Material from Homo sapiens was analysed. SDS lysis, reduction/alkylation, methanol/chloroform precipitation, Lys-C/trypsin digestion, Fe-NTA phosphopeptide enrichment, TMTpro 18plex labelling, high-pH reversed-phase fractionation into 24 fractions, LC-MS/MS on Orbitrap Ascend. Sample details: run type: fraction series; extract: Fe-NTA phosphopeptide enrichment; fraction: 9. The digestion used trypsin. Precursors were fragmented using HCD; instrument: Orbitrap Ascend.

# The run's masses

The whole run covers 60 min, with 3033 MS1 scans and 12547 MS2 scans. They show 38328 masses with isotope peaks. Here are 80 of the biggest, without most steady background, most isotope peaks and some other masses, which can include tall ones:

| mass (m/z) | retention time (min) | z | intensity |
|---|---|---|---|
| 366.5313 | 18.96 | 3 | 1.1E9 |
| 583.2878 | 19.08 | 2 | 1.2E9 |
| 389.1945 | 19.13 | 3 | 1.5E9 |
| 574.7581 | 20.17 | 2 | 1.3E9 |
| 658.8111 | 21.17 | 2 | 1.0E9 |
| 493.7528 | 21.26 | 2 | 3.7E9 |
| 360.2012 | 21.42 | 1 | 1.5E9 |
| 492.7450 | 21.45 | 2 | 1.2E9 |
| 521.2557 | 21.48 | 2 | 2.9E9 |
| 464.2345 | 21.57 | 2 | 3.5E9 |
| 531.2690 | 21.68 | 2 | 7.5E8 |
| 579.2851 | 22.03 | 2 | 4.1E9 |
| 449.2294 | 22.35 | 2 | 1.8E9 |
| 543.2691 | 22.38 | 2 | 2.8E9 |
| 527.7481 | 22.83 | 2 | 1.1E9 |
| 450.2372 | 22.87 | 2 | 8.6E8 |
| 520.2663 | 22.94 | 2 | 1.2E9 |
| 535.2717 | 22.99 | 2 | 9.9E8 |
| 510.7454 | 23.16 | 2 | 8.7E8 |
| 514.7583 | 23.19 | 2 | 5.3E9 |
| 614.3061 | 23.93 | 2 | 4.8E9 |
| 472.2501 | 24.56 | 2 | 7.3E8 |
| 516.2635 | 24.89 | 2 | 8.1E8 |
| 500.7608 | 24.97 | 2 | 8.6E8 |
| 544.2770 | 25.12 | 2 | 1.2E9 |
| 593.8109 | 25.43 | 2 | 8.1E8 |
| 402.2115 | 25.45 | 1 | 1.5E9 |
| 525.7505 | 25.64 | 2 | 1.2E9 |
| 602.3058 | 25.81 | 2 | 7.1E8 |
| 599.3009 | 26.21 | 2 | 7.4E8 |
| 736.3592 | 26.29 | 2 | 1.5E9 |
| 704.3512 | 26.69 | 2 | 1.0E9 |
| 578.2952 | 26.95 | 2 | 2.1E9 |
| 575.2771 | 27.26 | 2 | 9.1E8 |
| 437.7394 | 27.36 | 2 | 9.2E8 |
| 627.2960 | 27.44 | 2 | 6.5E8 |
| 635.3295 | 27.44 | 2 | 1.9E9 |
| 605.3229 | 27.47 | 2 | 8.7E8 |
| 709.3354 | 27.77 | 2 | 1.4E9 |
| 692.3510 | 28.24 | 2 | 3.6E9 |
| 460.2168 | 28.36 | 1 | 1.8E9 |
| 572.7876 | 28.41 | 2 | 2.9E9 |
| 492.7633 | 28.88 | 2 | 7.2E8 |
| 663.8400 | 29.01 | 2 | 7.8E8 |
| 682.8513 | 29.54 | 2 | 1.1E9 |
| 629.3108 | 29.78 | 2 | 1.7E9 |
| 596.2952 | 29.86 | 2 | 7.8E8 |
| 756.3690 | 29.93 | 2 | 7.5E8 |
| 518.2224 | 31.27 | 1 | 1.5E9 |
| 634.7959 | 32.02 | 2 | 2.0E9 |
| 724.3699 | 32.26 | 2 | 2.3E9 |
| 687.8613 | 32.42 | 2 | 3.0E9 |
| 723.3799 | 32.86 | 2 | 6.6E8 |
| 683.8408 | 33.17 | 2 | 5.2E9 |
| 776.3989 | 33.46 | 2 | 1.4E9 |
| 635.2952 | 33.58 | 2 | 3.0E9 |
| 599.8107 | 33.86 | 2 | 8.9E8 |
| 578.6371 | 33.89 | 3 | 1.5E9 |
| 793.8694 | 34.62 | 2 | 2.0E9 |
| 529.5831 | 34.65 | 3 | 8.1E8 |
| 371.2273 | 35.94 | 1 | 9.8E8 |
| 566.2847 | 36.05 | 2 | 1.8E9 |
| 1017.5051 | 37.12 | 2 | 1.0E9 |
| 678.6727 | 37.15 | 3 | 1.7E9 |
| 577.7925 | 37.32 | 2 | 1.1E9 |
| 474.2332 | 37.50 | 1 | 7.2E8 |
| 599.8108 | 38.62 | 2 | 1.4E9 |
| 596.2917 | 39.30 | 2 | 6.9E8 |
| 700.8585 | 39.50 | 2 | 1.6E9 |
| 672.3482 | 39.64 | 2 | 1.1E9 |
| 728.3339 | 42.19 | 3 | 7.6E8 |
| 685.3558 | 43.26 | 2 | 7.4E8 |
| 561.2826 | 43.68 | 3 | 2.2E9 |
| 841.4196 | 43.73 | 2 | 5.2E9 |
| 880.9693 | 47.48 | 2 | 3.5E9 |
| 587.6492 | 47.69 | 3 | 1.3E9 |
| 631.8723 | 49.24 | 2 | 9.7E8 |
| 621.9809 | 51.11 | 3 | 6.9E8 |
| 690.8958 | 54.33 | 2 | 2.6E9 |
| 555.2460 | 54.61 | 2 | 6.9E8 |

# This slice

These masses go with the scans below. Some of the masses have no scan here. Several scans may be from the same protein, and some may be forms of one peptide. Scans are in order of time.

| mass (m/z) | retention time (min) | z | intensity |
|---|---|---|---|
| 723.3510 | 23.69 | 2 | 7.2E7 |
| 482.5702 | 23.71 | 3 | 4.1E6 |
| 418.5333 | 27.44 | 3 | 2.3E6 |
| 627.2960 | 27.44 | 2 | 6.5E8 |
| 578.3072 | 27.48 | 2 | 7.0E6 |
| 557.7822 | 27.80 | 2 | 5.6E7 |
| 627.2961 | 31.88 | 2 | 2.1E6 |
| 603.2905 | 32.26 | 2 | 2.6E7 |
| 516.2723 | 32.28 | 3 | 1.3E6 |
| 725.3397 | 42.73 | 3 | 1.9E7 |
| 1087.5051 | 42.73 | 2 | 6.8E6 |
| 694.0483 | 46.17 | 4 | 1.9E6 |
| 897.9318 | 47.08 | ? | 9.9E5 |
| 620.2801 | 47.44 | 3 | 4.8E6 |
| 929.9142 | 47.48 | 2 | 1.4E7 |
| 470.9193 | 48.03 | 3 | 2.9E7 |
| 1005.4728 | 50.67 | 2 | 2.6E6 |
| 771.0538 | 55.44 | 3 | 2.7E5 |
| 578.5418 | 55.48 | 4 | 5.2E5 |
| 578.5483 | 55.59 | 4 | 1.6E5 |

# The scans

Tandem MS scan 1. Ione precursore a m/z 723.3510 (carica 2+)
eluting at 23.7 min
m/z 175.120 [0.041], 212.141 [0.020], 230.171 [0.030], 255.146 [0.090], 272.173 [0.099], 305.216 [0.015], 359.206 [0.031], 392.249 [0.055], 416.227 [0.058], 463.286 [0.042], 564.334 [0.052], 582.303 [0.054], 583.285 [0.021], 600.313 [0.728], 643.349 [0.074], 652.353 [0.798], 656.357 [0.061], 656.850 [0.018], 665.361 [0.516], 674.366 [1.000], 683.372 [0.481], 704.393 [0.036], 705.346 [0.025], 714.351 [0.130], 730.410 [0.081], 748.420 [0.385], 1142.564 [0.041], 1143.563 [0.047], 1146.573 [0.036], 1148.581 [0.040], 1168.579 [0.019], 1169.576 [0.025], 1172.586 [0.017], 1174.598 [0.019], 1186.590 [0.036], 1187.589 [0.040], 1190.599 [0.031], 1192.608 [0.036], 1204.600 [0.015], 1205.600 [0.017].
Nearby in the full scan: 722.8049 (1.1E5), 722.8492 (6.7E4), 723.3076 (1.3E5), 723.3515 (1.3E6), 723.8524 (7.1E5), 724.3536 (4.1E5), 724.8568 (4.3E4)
Assignments: 175.120 y1; 272.173 y2; 359.206 y3; 416.227 y4; 600.313 y6; 392.249 b1; 463.286 b2; 564.334 b3; 255.146 y2-NH3; 582.303 y6-H2O; 583.285 y6-NH3; 748.420 b5-H3PO4; 674.366 parent-H3PO4^2; 714.351 parent-H2O^2; 305.216 cleaved tag
First choice: [TMTpro]-SATTT[Phospho]PSGSPR (confidence 85%) or [TMTpro]-SATT[Phospho]TPSGSPR (confidence 15%)

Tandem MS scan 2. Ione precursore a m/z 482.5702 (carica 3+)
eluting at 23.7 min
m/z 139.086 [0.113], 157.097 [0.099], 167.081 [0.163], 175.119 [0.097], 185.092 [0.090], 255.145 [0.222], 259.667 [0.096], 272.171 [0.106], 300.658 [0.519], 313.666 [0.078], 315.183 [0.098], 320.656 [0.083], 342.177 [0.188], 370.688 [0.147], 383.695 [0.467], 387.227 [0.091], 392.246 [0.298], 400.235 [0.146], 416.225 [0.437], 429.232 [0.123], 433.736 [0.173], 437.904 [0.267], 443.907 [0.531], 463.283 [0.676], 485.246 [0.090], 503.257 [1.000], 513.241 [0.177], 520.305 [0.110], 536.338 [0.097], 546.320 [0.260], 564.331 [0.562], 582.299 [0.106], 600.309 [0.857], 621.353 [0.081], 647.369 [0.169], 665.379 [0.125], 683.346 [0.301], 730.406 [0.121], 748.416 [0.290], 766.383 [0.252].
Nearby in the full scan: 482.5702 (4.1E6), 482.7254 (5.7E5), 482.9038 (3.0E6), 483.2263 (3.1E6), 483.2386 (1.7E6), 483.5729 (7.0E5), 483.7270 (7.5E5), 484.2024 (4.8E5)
The same neutral mass as scan 1, at another charge and at about the same time. Shared peaks include that scan's b1, b2, b3, y1, y2, y4 and y6.
Assignments: 175.119 y1; 272.171 y2; 416.225 y4; 503.257 y5; 600.309 y6; 300.658 y6^2; 392.246 b1; 463.283 b2; 564.331 b3; 665.379 b4; 255.145 y2-NH3; 342.177 y3-NH3; 485.246 y5-H2O; 582.299 y6-H2O; 683.346 y7-H3PO4; 546.320 b3-H2O; 647.369 b4-H2O; 748.416 b5-H3PO4; 536.338 a3; 157.097 internal PS-CO; 167.081 internal PS-H2O; 185.092 internal PS
First choice: [TMTpro]-SATTT[Phospho]PSGSPR (confidence 99%)

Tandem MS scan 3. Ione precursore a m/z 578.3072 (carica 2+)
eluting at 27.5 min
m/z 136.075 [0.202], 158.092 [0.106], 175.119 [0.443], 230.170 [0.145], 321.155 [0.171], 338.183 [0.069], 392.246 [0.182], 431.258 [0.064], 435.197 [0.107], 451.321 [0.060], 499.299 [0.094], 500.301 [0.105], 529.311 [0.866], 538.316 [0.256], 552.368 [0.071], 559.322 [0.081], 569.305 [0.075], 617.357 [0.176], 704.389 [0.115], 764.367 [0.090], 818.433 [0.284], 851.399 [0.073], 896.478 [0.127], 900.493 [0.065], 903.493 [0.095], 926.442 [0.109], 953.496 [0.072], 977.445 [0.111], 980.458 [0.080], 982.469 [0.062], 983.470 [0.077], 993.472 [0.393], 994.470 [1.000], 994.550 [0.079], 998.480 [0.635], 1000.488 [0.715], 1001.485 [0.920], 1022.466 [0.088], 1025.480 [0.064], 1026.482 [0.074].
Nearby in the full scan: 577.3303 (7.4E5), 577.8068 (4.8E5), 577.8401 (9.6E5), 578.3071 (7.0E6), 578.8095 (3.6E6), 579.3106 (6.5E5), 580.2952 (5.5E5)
Assignments: 175.119 y1; 338.183 y2; 764.367 y7; 392.246 b1; 617.357 b4; 704.389 b5; 818.433 b6; 158.092 y1-NH3; 321.155 y2-NH3; 435.197 y3-NH3; 431.258 b2-H2O; 569.305 parent-H2O^2; 136.075 immonium Y
First choice: [TMTpro]-SGS[Dehydrated]VSNYR (confidence 60%) or [TMTpro]-SGSVS[Dehydrated]NYR (confidence 20%)

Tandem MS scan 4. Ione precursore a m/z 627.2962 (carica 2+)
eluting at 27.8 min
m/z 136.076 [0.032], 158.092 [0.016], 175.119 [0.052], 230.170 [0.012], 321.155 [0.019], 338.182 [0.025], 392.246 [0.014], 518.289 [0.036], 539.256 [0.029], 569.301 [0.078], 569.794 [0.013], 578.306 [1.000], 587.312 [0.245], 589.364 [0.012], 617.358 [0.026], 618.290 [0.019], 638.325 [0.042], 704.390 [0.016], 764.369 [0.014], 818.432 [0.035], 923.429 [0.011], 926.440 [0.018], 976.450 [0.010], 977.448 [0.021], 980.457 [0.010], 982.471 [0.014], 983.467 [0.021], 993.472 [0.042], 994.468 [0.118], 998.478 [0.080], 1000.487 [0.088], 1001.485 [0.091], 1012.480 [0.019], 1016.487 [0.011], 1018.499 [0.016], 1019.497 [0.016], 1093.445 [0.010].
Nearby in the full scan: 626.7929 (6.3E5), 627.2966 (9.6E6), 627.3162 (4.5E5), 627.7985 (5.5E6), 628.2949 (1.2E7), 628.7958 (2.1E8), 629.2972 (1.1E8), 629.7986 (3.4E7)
Assignments: 175.119 y1; 338.182 y2; 539.256 y4; 638.325 y5; 392.246 b1; 158.092 y1-NH3; 321.155 y2-NH3; 764.369 y7-H3PO4; 518.289 b3-H3PO4; 617.358 b4-H3PO4; 704.390 b5-H3PO4; 818.432 b6-H3PO4; 578.306 parent-H3PO4^2; 618.290 parent-H2O^2; 136.076 immonium Y
First choice: [TMTpro]-SGS[Phospho]VSNYR (confidence 98%)

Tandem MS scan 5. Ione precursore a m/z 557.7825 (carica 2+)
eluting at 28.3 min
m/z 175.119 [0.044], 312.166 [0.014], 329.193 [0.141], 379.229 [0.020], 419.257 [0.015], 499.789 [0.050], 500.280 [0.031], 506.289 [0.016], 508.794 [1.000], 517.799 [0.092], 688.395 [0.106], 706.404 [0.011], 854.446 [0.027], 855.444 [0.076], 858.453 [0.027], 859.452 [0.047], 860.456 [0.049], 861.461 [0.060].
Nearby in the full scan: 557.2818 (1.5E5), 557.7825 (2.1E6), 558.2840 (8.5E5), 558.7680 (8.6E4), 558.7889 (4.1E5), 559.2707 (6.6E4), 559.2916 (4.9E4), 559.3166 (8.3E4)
Assignments: 175.119 y1; 329.193 y3; 419.257 b1; 506.289 b2; 312.166 y3-NH3; 688.395 b4-H3PO4; 508.794 parent-H3PO4^2
First choice: [TMTpro]-NSIS[Phospho]PGR (confidence 98%)

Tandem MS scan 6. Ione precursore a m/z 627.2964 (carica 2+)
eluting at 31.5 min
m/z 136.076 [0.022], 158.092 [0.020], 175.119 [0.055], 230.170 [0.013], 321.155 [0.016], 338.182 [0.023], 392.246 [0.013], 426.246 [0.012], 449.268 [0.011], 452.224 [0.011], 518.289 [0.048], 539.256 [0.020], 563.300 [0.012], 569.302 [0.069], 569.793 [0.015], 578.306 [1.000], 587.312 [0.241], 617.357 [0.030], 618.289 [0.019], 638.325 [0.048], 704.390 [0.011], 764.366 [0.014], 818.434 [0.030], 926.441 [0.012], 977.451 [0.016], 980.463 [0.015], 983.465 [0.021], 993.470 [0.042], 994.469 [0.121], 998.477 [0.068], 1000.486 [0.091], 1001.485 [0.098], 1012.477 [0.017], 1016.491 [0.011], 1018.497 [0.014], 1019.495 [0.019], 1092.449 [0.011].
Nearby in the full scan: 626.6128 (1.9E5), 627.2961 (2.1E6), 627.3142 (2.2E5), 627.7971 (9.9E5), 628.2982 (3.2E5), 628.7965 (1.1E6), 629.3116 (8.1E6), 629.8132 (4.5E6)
Same precursor as scan 4, but 4 min later. Shared peaks include that scan's b1, y1, y2, y4 and y5.
Assignments: 175.119 y1; 338.182 y2; 452.224 y3; 539.256 y4; 638.325 y5; 392.246 b1; 449.268 b2; 158.092 y1-NH3; 321.155 y2-NH3; 764.366 y7-H3PO4; 518.289 b3-H3PO4; 617.357 b4-H3PO4; 704.390 b5-H3PO4; 818.434 b6-H3PO4; 578.306 parent-H3PO4^2; 618.289 parent-H2O^2; 136.076 immonium Y
First choice: [TMTpro]-SGS[Phospho]VSNYR (confidence 99%)

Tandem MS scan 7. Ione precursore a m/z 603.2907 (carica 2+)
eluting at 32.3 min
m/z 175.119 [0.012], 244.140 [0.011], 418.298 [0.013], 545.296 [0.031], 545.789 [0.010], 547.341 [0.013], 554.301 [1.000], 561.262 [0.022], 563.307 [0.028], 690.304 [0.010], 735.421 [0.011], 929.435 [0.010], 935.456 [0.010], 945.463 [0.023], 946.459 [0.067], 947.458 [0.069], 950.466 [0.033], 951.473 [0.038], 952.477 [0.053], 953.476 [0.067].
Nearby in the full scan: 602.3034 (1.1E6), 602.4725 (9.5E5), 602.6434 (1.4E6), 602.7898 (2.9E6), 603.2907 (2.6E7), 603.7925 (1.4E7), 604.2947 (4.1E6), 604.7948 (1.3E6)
Assignments: 175.119 y1; 418.298 b1; 547.341 b2; 735.421 b4; 244.140 y2-H3PO4; 561.262 y5-H3PO4; 690.304 y6-H3PO4; 554.301 parent-H3PO4^2
First choice: [TMTpro]-LESTES[Phospho]R (confidence 98%)

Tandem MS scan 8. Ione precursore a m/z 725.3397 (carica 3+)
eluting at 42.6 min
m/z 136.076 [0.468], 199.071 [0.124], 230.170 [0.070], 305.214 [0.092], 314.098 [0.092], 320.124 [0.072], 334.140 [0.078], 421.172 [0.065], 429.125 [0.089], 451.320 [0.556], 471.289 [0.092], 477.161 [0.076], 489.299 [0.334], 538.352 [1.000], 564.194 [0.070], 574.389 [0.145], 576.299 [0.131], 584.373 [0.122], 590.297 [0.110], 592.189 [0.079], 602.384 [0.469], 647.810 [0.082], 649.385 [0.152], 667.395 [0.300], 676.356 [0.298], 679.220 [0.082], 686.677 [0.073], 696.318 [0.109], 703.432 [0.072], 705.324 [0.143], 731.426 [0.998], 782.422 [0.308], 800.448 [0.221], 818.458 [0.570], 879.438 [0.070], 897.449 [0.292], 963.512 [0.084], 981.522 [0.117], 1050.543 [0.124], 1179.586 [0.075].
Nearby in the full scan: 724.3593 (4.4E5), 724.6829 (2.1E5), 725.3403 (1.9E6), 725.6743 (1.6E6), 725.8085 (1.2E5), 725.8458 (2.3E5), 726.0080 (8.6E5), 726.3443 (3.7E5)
Assignments: 451.320 y1; 538.352 y2; 667.395 y3; 782.422 y4; 897.449 y5; 489.299 b2; 602.384 b3; 731.426 b4; 818.458 b5; 981.522 b6; 649.385 y3-H2O; 879.438 y5-H2O; 471.289 b2-H2O; 584.373 b3-H2O; 800.448 b5-H2O; 963.512 b6-H2O; 1050.543 b7-H3PO4; 1179.586 b8-H3PO4; 574.389 a3; 703.432 a4; 136.076 immonium Y; 305.214 cleaved tag
First choice: [TMTpro]-PSIESYS[Phospho]EDDESK[TMTpro] (confidence 99%)

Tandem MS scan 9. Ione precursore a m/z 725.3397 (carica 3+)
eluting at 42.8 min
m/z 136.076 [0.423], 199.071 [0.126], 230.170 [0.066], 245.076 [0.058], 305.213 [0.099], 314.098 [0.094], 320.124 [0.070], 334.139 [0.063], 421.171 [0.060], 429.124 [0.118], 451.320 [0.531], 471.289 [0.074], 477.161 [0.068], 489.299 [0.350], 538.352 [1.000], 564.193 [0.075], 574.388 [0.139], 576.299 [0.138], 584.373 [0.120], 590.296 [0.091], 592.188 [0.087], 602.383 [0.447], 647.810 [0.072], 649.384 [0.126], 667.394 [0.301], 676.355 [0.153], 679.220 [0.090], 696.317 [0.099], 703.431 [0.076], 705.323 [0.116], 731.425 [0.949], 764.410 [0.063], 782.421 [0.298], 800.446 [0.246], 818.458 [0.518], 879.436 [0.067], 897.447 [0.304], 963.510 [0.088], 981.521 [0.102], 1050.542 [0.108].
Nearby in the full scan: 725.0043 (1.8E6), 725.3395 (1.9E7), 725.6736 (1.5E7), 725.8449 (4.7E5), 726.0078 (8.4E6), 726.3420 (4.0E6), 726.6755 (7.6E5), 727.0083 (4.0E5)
Same precursor as scan 8 and at about the same time. Recurring here: that scan's b4, b5, b6, y1, y2, y3, y4 and y5.
Assignments: 451.320 y1; 538.352 y2; 667.394 y3; 782.421 y4; 897.447 y5; 489.299 b2; 602.383 b3; 731.425 b4; 818.458 b5; 981.521 b6; 649.384 y3-H2O; 764.410 y4-H2O; 879.436 y5-H2O; 471.289 b2-H2O; 584.373 b3-H2O; 800.446 b5-H2O; 963.510 b6-H2O; 1050.542 b7-H3PO4; 574.388 a3; 703.431 a4; 245.076 internal ED; 136.076 immonium Y; 305.213 cleaved tag
First choice: [TMTpro]-PSIESYS[Phospho]EDDESK[TMTpro] (confidence 99%)

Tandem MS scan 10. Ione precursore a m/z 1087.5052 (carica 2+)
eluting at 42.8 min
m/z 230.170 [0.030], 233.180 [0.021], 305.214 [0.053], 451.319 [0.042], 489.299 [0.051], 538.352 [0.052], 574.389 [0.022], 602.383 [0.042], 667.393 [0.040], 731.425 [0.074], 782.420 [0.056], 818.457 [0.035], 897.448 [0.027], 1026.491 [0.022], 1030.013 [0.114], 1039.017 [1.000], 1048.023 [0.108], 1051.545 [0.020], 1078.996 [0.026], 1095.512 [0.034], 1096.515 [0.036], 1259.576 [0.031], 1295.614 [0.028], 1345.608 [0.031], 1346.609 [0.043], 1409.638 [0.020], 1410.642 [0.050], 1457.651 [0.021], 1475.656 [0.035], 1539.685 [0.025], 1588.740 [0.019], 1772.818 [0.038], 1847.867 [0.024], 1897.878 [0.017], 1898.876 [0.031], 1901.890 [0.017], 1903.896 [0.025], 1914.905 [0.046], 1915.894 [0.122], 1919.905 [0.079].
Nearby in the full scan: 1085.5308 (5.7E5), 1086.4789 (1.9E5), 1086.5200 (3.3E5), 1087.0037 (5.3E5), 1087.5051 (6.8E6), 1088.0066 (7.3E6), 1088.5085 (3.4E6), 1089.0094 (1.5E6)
Same neutral mass as scan 8, at another charge and at about the same time. Recurring here: scan 8's b3, b4, b5, y1, y2, y3, y4 and y5.
Assignments: 451.319 y1; 538.352 y2; 667.393 y3; 782.420 y4; 897.448 y5; 1026.491 y6; 489.299 b2; 602.383 b3; 731.425 b4; 818.457 b5; 1095.512 y7-H3PO4; 1345.608 y9-H3PO4; 1409.638 b10-H3PO4; 574.389 a3; 1078.996 parent-NH3^2; 305.214 cleaved tag; 1096.515 y7-H3PO4 M+1; 1346.609 y9-H3PO4 M+1
First choice: [TMTpro]-PSIESYS[Phospho]EDDESK[TMTpro] (confidence 98%)

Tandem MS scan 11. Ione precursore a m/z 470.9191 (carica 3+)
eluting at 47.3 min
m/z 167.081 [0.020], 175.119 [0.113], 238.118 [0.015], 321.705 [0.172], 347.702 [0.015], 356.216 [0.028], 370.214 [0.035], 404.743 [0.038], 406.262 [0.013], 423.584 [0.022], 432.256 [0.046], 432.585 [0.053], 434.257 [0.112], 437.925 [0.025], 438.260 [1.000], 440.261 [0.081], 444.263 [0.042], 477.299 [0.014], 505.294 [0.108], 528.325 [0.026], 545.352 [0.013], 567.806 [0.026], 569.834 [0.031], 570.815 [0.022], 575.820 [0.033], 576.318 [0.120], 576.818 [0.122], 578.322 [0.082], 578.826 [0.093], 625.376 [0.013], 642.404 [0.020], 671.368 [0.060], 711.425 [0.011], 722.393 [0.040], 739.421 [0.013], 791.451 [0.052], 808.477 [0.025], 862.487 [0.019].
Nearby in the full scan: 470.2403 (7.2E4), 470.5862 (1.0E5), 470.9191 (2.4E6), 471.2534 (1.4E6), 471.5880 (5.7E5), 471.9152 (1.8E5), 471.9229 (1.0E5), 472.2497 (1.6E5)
Assignments: 175.119 y1; 545.352 y4; 642.404 y5; 321.705 y5^2; 434.257 b1; 505.294 b2; 528.325 y4-NH3; 625.376 y5-NH3; 711.425 y6-H3PO4; 356.216 y6-H3PO4^2; 808.477 y7-H3PO4; 404.743 y7-H3PO4^2; 440.261 y8-H3PO4^2; 671.368 b4-H3PO4; 569.834 b8-H3PO4^2; 406.262 a1; 477.299 a2; 438.260 parent-H3PO4^3
First choice: [TMTpro]-EAPS[Phospho]PTLRR (confidence 99%)

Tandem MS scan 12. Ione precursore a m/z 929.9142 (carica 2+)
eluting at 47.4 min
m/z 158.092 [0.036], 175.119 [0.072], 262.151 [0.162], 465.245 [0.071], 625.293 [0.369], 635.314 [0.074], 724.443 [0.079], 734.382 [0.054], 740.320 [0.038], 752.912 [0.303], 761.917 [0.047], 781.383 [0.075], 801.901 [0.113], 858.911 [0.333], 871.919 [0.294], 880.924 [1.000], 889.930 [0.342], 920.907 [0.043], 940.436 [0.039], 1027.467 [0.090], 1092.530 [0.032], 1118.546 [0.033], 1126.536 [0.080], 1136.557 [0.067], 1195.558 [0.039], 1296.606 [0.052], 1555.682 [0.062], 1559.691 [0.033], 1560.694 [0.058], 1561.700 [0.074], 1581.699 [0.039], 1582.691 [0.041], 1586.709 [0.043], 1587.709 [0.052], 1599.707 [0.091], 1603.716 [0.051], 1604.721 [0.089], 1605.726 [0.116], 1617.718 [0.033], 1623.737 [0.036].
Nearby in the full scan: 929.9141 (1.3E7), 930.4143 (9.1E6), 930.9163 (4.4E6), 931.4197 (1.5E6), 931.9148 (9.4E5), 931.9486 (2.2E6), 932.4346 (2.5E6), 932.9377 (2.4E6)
Assignments: 175.119 y1; 262.151 y2; 625.293 y5; 740.320 y6; 940.436 y8; 1027.467 y9; 1126.536 y10; 465.245 b1; 158.092 y1-NH3; 1195.558 y11-H3PO4; 1296.606 y12-H3PO4; 635.314 b3-H3PO4; 734.382 b4-H3PO4; 1136.557 b8-H3PO4; 880.924 parent-H3PO4^2; 920.907 parent-H2O^2
First choice: [TMTpro]-C[Carbamidomethyl]TS[Phospho]VSSLDSFESR (confidence 85%) or [TMTpro]-C[Carbamidomethyl]T[Phospho]SVSSLDSFESR (confidence 10%)

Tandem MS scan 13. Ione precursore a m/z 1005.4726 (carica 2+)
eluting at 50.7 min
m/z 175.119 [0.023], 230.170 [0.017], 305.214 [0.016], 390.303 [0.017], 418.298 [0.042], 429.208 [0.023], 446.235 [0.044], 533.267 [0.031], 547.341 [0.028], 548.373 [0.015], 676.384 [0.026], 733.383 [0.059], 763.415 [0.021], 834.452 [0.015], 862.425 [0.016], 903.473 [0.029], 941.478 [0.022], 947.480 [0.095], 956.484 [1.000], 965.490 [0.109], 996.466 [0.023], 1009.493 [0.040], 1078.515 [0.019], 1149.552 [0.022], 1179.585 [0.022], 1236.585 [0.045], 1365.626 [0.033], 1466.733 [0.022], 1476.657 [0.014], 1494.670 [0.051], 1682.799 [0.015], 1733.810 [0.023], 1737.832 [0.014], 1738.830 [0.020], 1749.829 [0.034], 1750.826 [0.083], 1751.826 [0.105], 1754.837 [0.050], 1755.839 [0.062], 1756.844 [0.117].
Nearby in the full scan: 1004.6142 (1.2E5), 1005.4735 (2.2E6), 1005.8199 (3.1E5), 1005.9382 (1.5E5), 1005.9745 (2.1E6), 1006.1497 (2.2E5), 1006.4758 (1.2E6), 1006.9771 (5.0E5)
Assignments: 175.119 y1; 446.235 y4; 533.267 y5; 733.383 y7; 862.425 y8; 1009.493 y9; 418.298 b1; 547.341 b2; 676.384 b3; 763.415 b4; 834.452 b5; 429.208 y4-NH3; 1078.515 y10-H3PO4; 1149.552 y11-H3PO4; 1236.585 y12-H3PO4; 1365.626 y13-H3PO4; 1494.670 y14-H3PO4; 903.473 b6-H3PO4; 1179.585 b8-H3PO4; 1466.733 b11-H3PO4; 390.303 a1; 956.484 parent-H3PO4^2; 996.466 parent-H2O^2; 305.214 cleaved tag
First choice: [TMTpro]-LEESAS[Phospho]FESLSPSSR (confidence 99%)

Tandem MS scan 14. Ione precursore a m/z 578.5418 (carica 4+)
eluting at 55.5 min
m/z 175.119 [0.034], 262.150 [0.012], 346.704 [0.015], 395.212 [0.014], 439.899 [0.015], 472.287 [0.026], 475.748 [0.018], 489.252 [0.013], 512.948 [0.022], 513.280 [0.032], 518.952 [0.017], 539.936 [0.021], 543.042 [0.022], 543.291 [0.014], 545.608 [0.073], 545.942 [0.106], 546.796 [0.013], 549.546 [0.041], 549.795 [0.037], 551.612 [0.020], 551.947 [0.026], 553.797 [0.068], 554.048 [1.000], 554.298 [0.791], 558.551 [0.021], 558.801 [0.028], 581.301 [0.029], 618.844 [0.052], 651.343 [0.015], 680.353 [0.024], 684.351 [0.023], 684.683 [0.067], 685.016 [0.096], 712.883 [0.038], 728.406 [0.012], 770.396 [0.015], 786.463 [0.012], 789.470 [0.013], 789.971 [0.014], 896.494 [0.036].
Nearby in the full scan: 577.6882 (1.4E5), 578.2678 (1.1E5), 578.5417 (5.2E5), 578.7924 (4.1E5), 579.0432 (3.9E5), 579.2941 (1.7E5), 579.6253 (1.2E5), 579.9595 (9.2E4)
Assignments: 175.119 y1; 262.150 y2; 472.287 y4; 728.406 y6; 896.494 y8; 618.844 y11^2; 712.883 y13^2; 770.396 y14^2; 395.212 b5-H3PO4^2; 489.252 b7-H3PO4^2; 554.048 parent-H3PO4^4; 554.298 parent-H3PO4^4 M+1
First choice: [TMTpro]-S[Phospho]GSRDSTPSRPAQQPLSR (confidence 55%) or [TMTpro]-SGS[Phospho]RDSTPSRPAQQPLSR (confidence 30%)

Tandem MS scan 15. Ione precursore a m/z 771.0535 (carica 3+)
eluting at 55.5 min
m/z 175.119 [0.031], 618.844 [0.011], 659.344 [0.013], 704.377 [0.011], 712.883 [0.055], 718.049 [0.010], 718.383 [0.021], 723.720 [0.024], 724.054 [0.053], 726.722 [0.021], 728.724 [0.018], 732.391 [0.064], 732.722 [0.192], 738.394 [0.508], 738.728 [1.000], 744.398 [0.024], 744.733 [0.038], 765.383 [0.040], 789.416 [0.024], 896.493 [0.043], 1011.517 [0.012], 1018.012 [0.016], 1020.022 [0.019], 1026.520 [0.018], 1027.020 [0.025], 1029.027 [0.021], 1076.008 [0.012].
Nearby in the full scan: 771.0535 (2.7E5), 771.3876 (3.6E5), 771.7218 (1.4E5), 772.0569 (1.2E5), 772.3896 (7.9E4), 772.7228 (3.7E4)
Assignments: 175.119 y1; 896.493 y8; 618.844 y11^2; 712.883 y13^2; 704.377 y13-NH3^2; 789.416 b5-H3PO4; 659.344 b10-H3PO4^2; 1020.022 b17-H3PO4^2; 738.394 parent-H3PO4^3; 765.383 parent-NH3^3; 738.728 parent-H3PO4^3 M+1
First choice: [TMTpro]-S[Phospho]GSRDSTPSRPAQQPLSR (confidence 30%) or [TMTpro]-SGS[Phospho]RDSTPSRPAQQPLSR (confidence 25%)

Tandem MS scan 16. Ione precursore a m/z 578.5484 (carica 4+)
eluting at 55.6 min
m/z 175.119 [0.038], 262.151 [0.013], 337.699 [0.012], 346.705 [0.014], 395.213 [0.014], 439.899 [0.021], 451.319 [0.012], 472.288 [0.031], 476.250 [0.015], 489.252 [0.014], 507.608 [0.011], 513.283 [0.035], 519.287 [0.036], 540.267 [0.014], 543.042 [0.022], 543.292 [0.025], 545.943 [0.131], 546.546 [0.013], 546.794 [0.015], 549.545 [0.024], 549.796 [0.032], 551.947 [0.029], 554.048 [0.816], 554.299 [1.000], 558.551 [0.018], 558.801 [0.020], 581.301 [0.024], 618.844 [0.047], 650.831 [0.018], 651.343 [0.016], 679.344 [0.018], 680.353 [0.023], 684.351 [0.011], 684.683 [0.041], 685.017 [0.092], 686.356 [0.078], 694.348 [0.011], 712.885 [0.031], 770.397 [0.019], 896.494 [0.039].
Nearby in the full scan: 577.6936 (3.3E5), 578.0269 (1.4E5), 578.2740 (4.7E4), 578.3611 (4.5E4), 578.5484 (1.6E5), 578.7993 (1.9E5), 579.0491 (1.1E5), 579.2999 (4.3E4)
Assignments: 175.119 y1; 262.151 y2; 472.288 y4; 896.494 y8; 618.844 y11^2; 712.885 y13^2; 770.397 y14^2; 337.699 b4-H3PO4^2; 395.213 b5-H3PO4^2; 489.252 b7-H3PO4^2; 554.048 parent-H3PO4^4; 554.299 parent-H3PO4^4 M+1
First choice: [TMTpro]-S[Phospho]GSRDSTPSRPAQQPLSR (confidence 45%) or [TMTpro]-SGS[Phospho]RDSTPSRPAQQPLSR (confidence 25%)

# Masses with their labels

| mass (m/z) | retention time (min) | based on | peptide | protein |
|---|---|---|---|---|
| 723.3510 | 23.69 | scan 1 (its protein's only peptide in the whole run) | [TMTpro]-SATTT[Phospho]PSGSPR (site uncertain) | AAK1 (rests on one peptide) |
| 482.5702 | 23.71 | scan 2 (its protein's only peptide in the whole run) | [TMTpro]-SATTT[Phospho]PSGSPR | AAK1 (rests on one peptide) |
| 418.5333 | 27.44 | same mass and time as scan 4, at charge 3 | [TMTpro]-SGS[Phospho]VSNYR | PRKAA1 |
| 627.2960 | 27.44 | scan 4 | [TMTpro]-SGS[Phospho]VSNYR | PRKAA1 |
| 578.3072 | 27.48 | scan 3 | [TMTpro]-SGS[Dehydrated]VSNYR (site uncertain) | PRKAA1 |
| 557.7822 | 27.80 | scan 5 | [TMTpro]-NSIS[Phospho]PGR | APC |
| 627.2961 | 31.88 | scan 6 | [TMTpro]-SGS[Phospho]VSNYR | PRKAA1 |
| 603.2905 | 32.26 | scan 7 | [TMTpro]-LESTES[Phospho]R | LMNA |
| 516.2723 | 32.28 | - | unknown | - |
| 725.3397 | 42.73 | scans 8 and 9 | [TMTpro]-PSIESYS[Phospho]EDDESK[TMTpro] | APC |
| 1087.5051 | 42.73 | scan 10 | [TMTpro]-PSIESYS[Phospho]EDDESK[TMTpro] | APC |
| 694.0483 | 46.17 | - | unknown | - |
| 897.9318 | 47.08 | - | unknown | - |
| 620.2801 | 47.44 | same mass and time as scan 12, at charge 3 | [TMTpro]-C[Carbamidomethyl]TS[Phospho]VSSLDSFESR (site uncertain) | APC |
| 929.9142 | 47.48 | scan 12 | [TMTpro]-C[Carbamidomethyl]TS[Phospho]VSSLDSFESR (site uncertain) | APC |
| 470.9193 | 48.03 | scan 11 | [TMTpro]-EAPS[Phospho]PTLRR | APC |
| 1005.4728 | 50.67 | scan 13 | [TMTpro]-LEESAS[Phospho]FESLSPSSR | APC |
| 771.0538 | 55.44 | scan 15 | [TMTpro]-S[Phospho]GSRDSTPSRPAQQPLSR (only a guess) | APC, if the peptide is right |
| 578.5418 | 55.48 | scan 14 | [TMTpro]-S[Phospho]GSRDSTPSRPAQQPLSR (site uncertain) | APC |
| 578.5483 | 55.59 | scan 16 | [TMTpro]-S[Phospho]GSRDSTPSRPAQQPLSR (only a guess) | APC, if the peptide is right |

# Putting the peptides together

- Scans 5, 8, 9, 10, 11, 12, 13 and 14: 6 peptides of Adenomatous polyposis coli protein (APC, P25054). These scans cover residues 981-993, 1387-1399, 2302-2319, 2327-2333, 2446-2454 and 2456-2470 of its 2843 residues. Scans 15 and 16 may belong here too.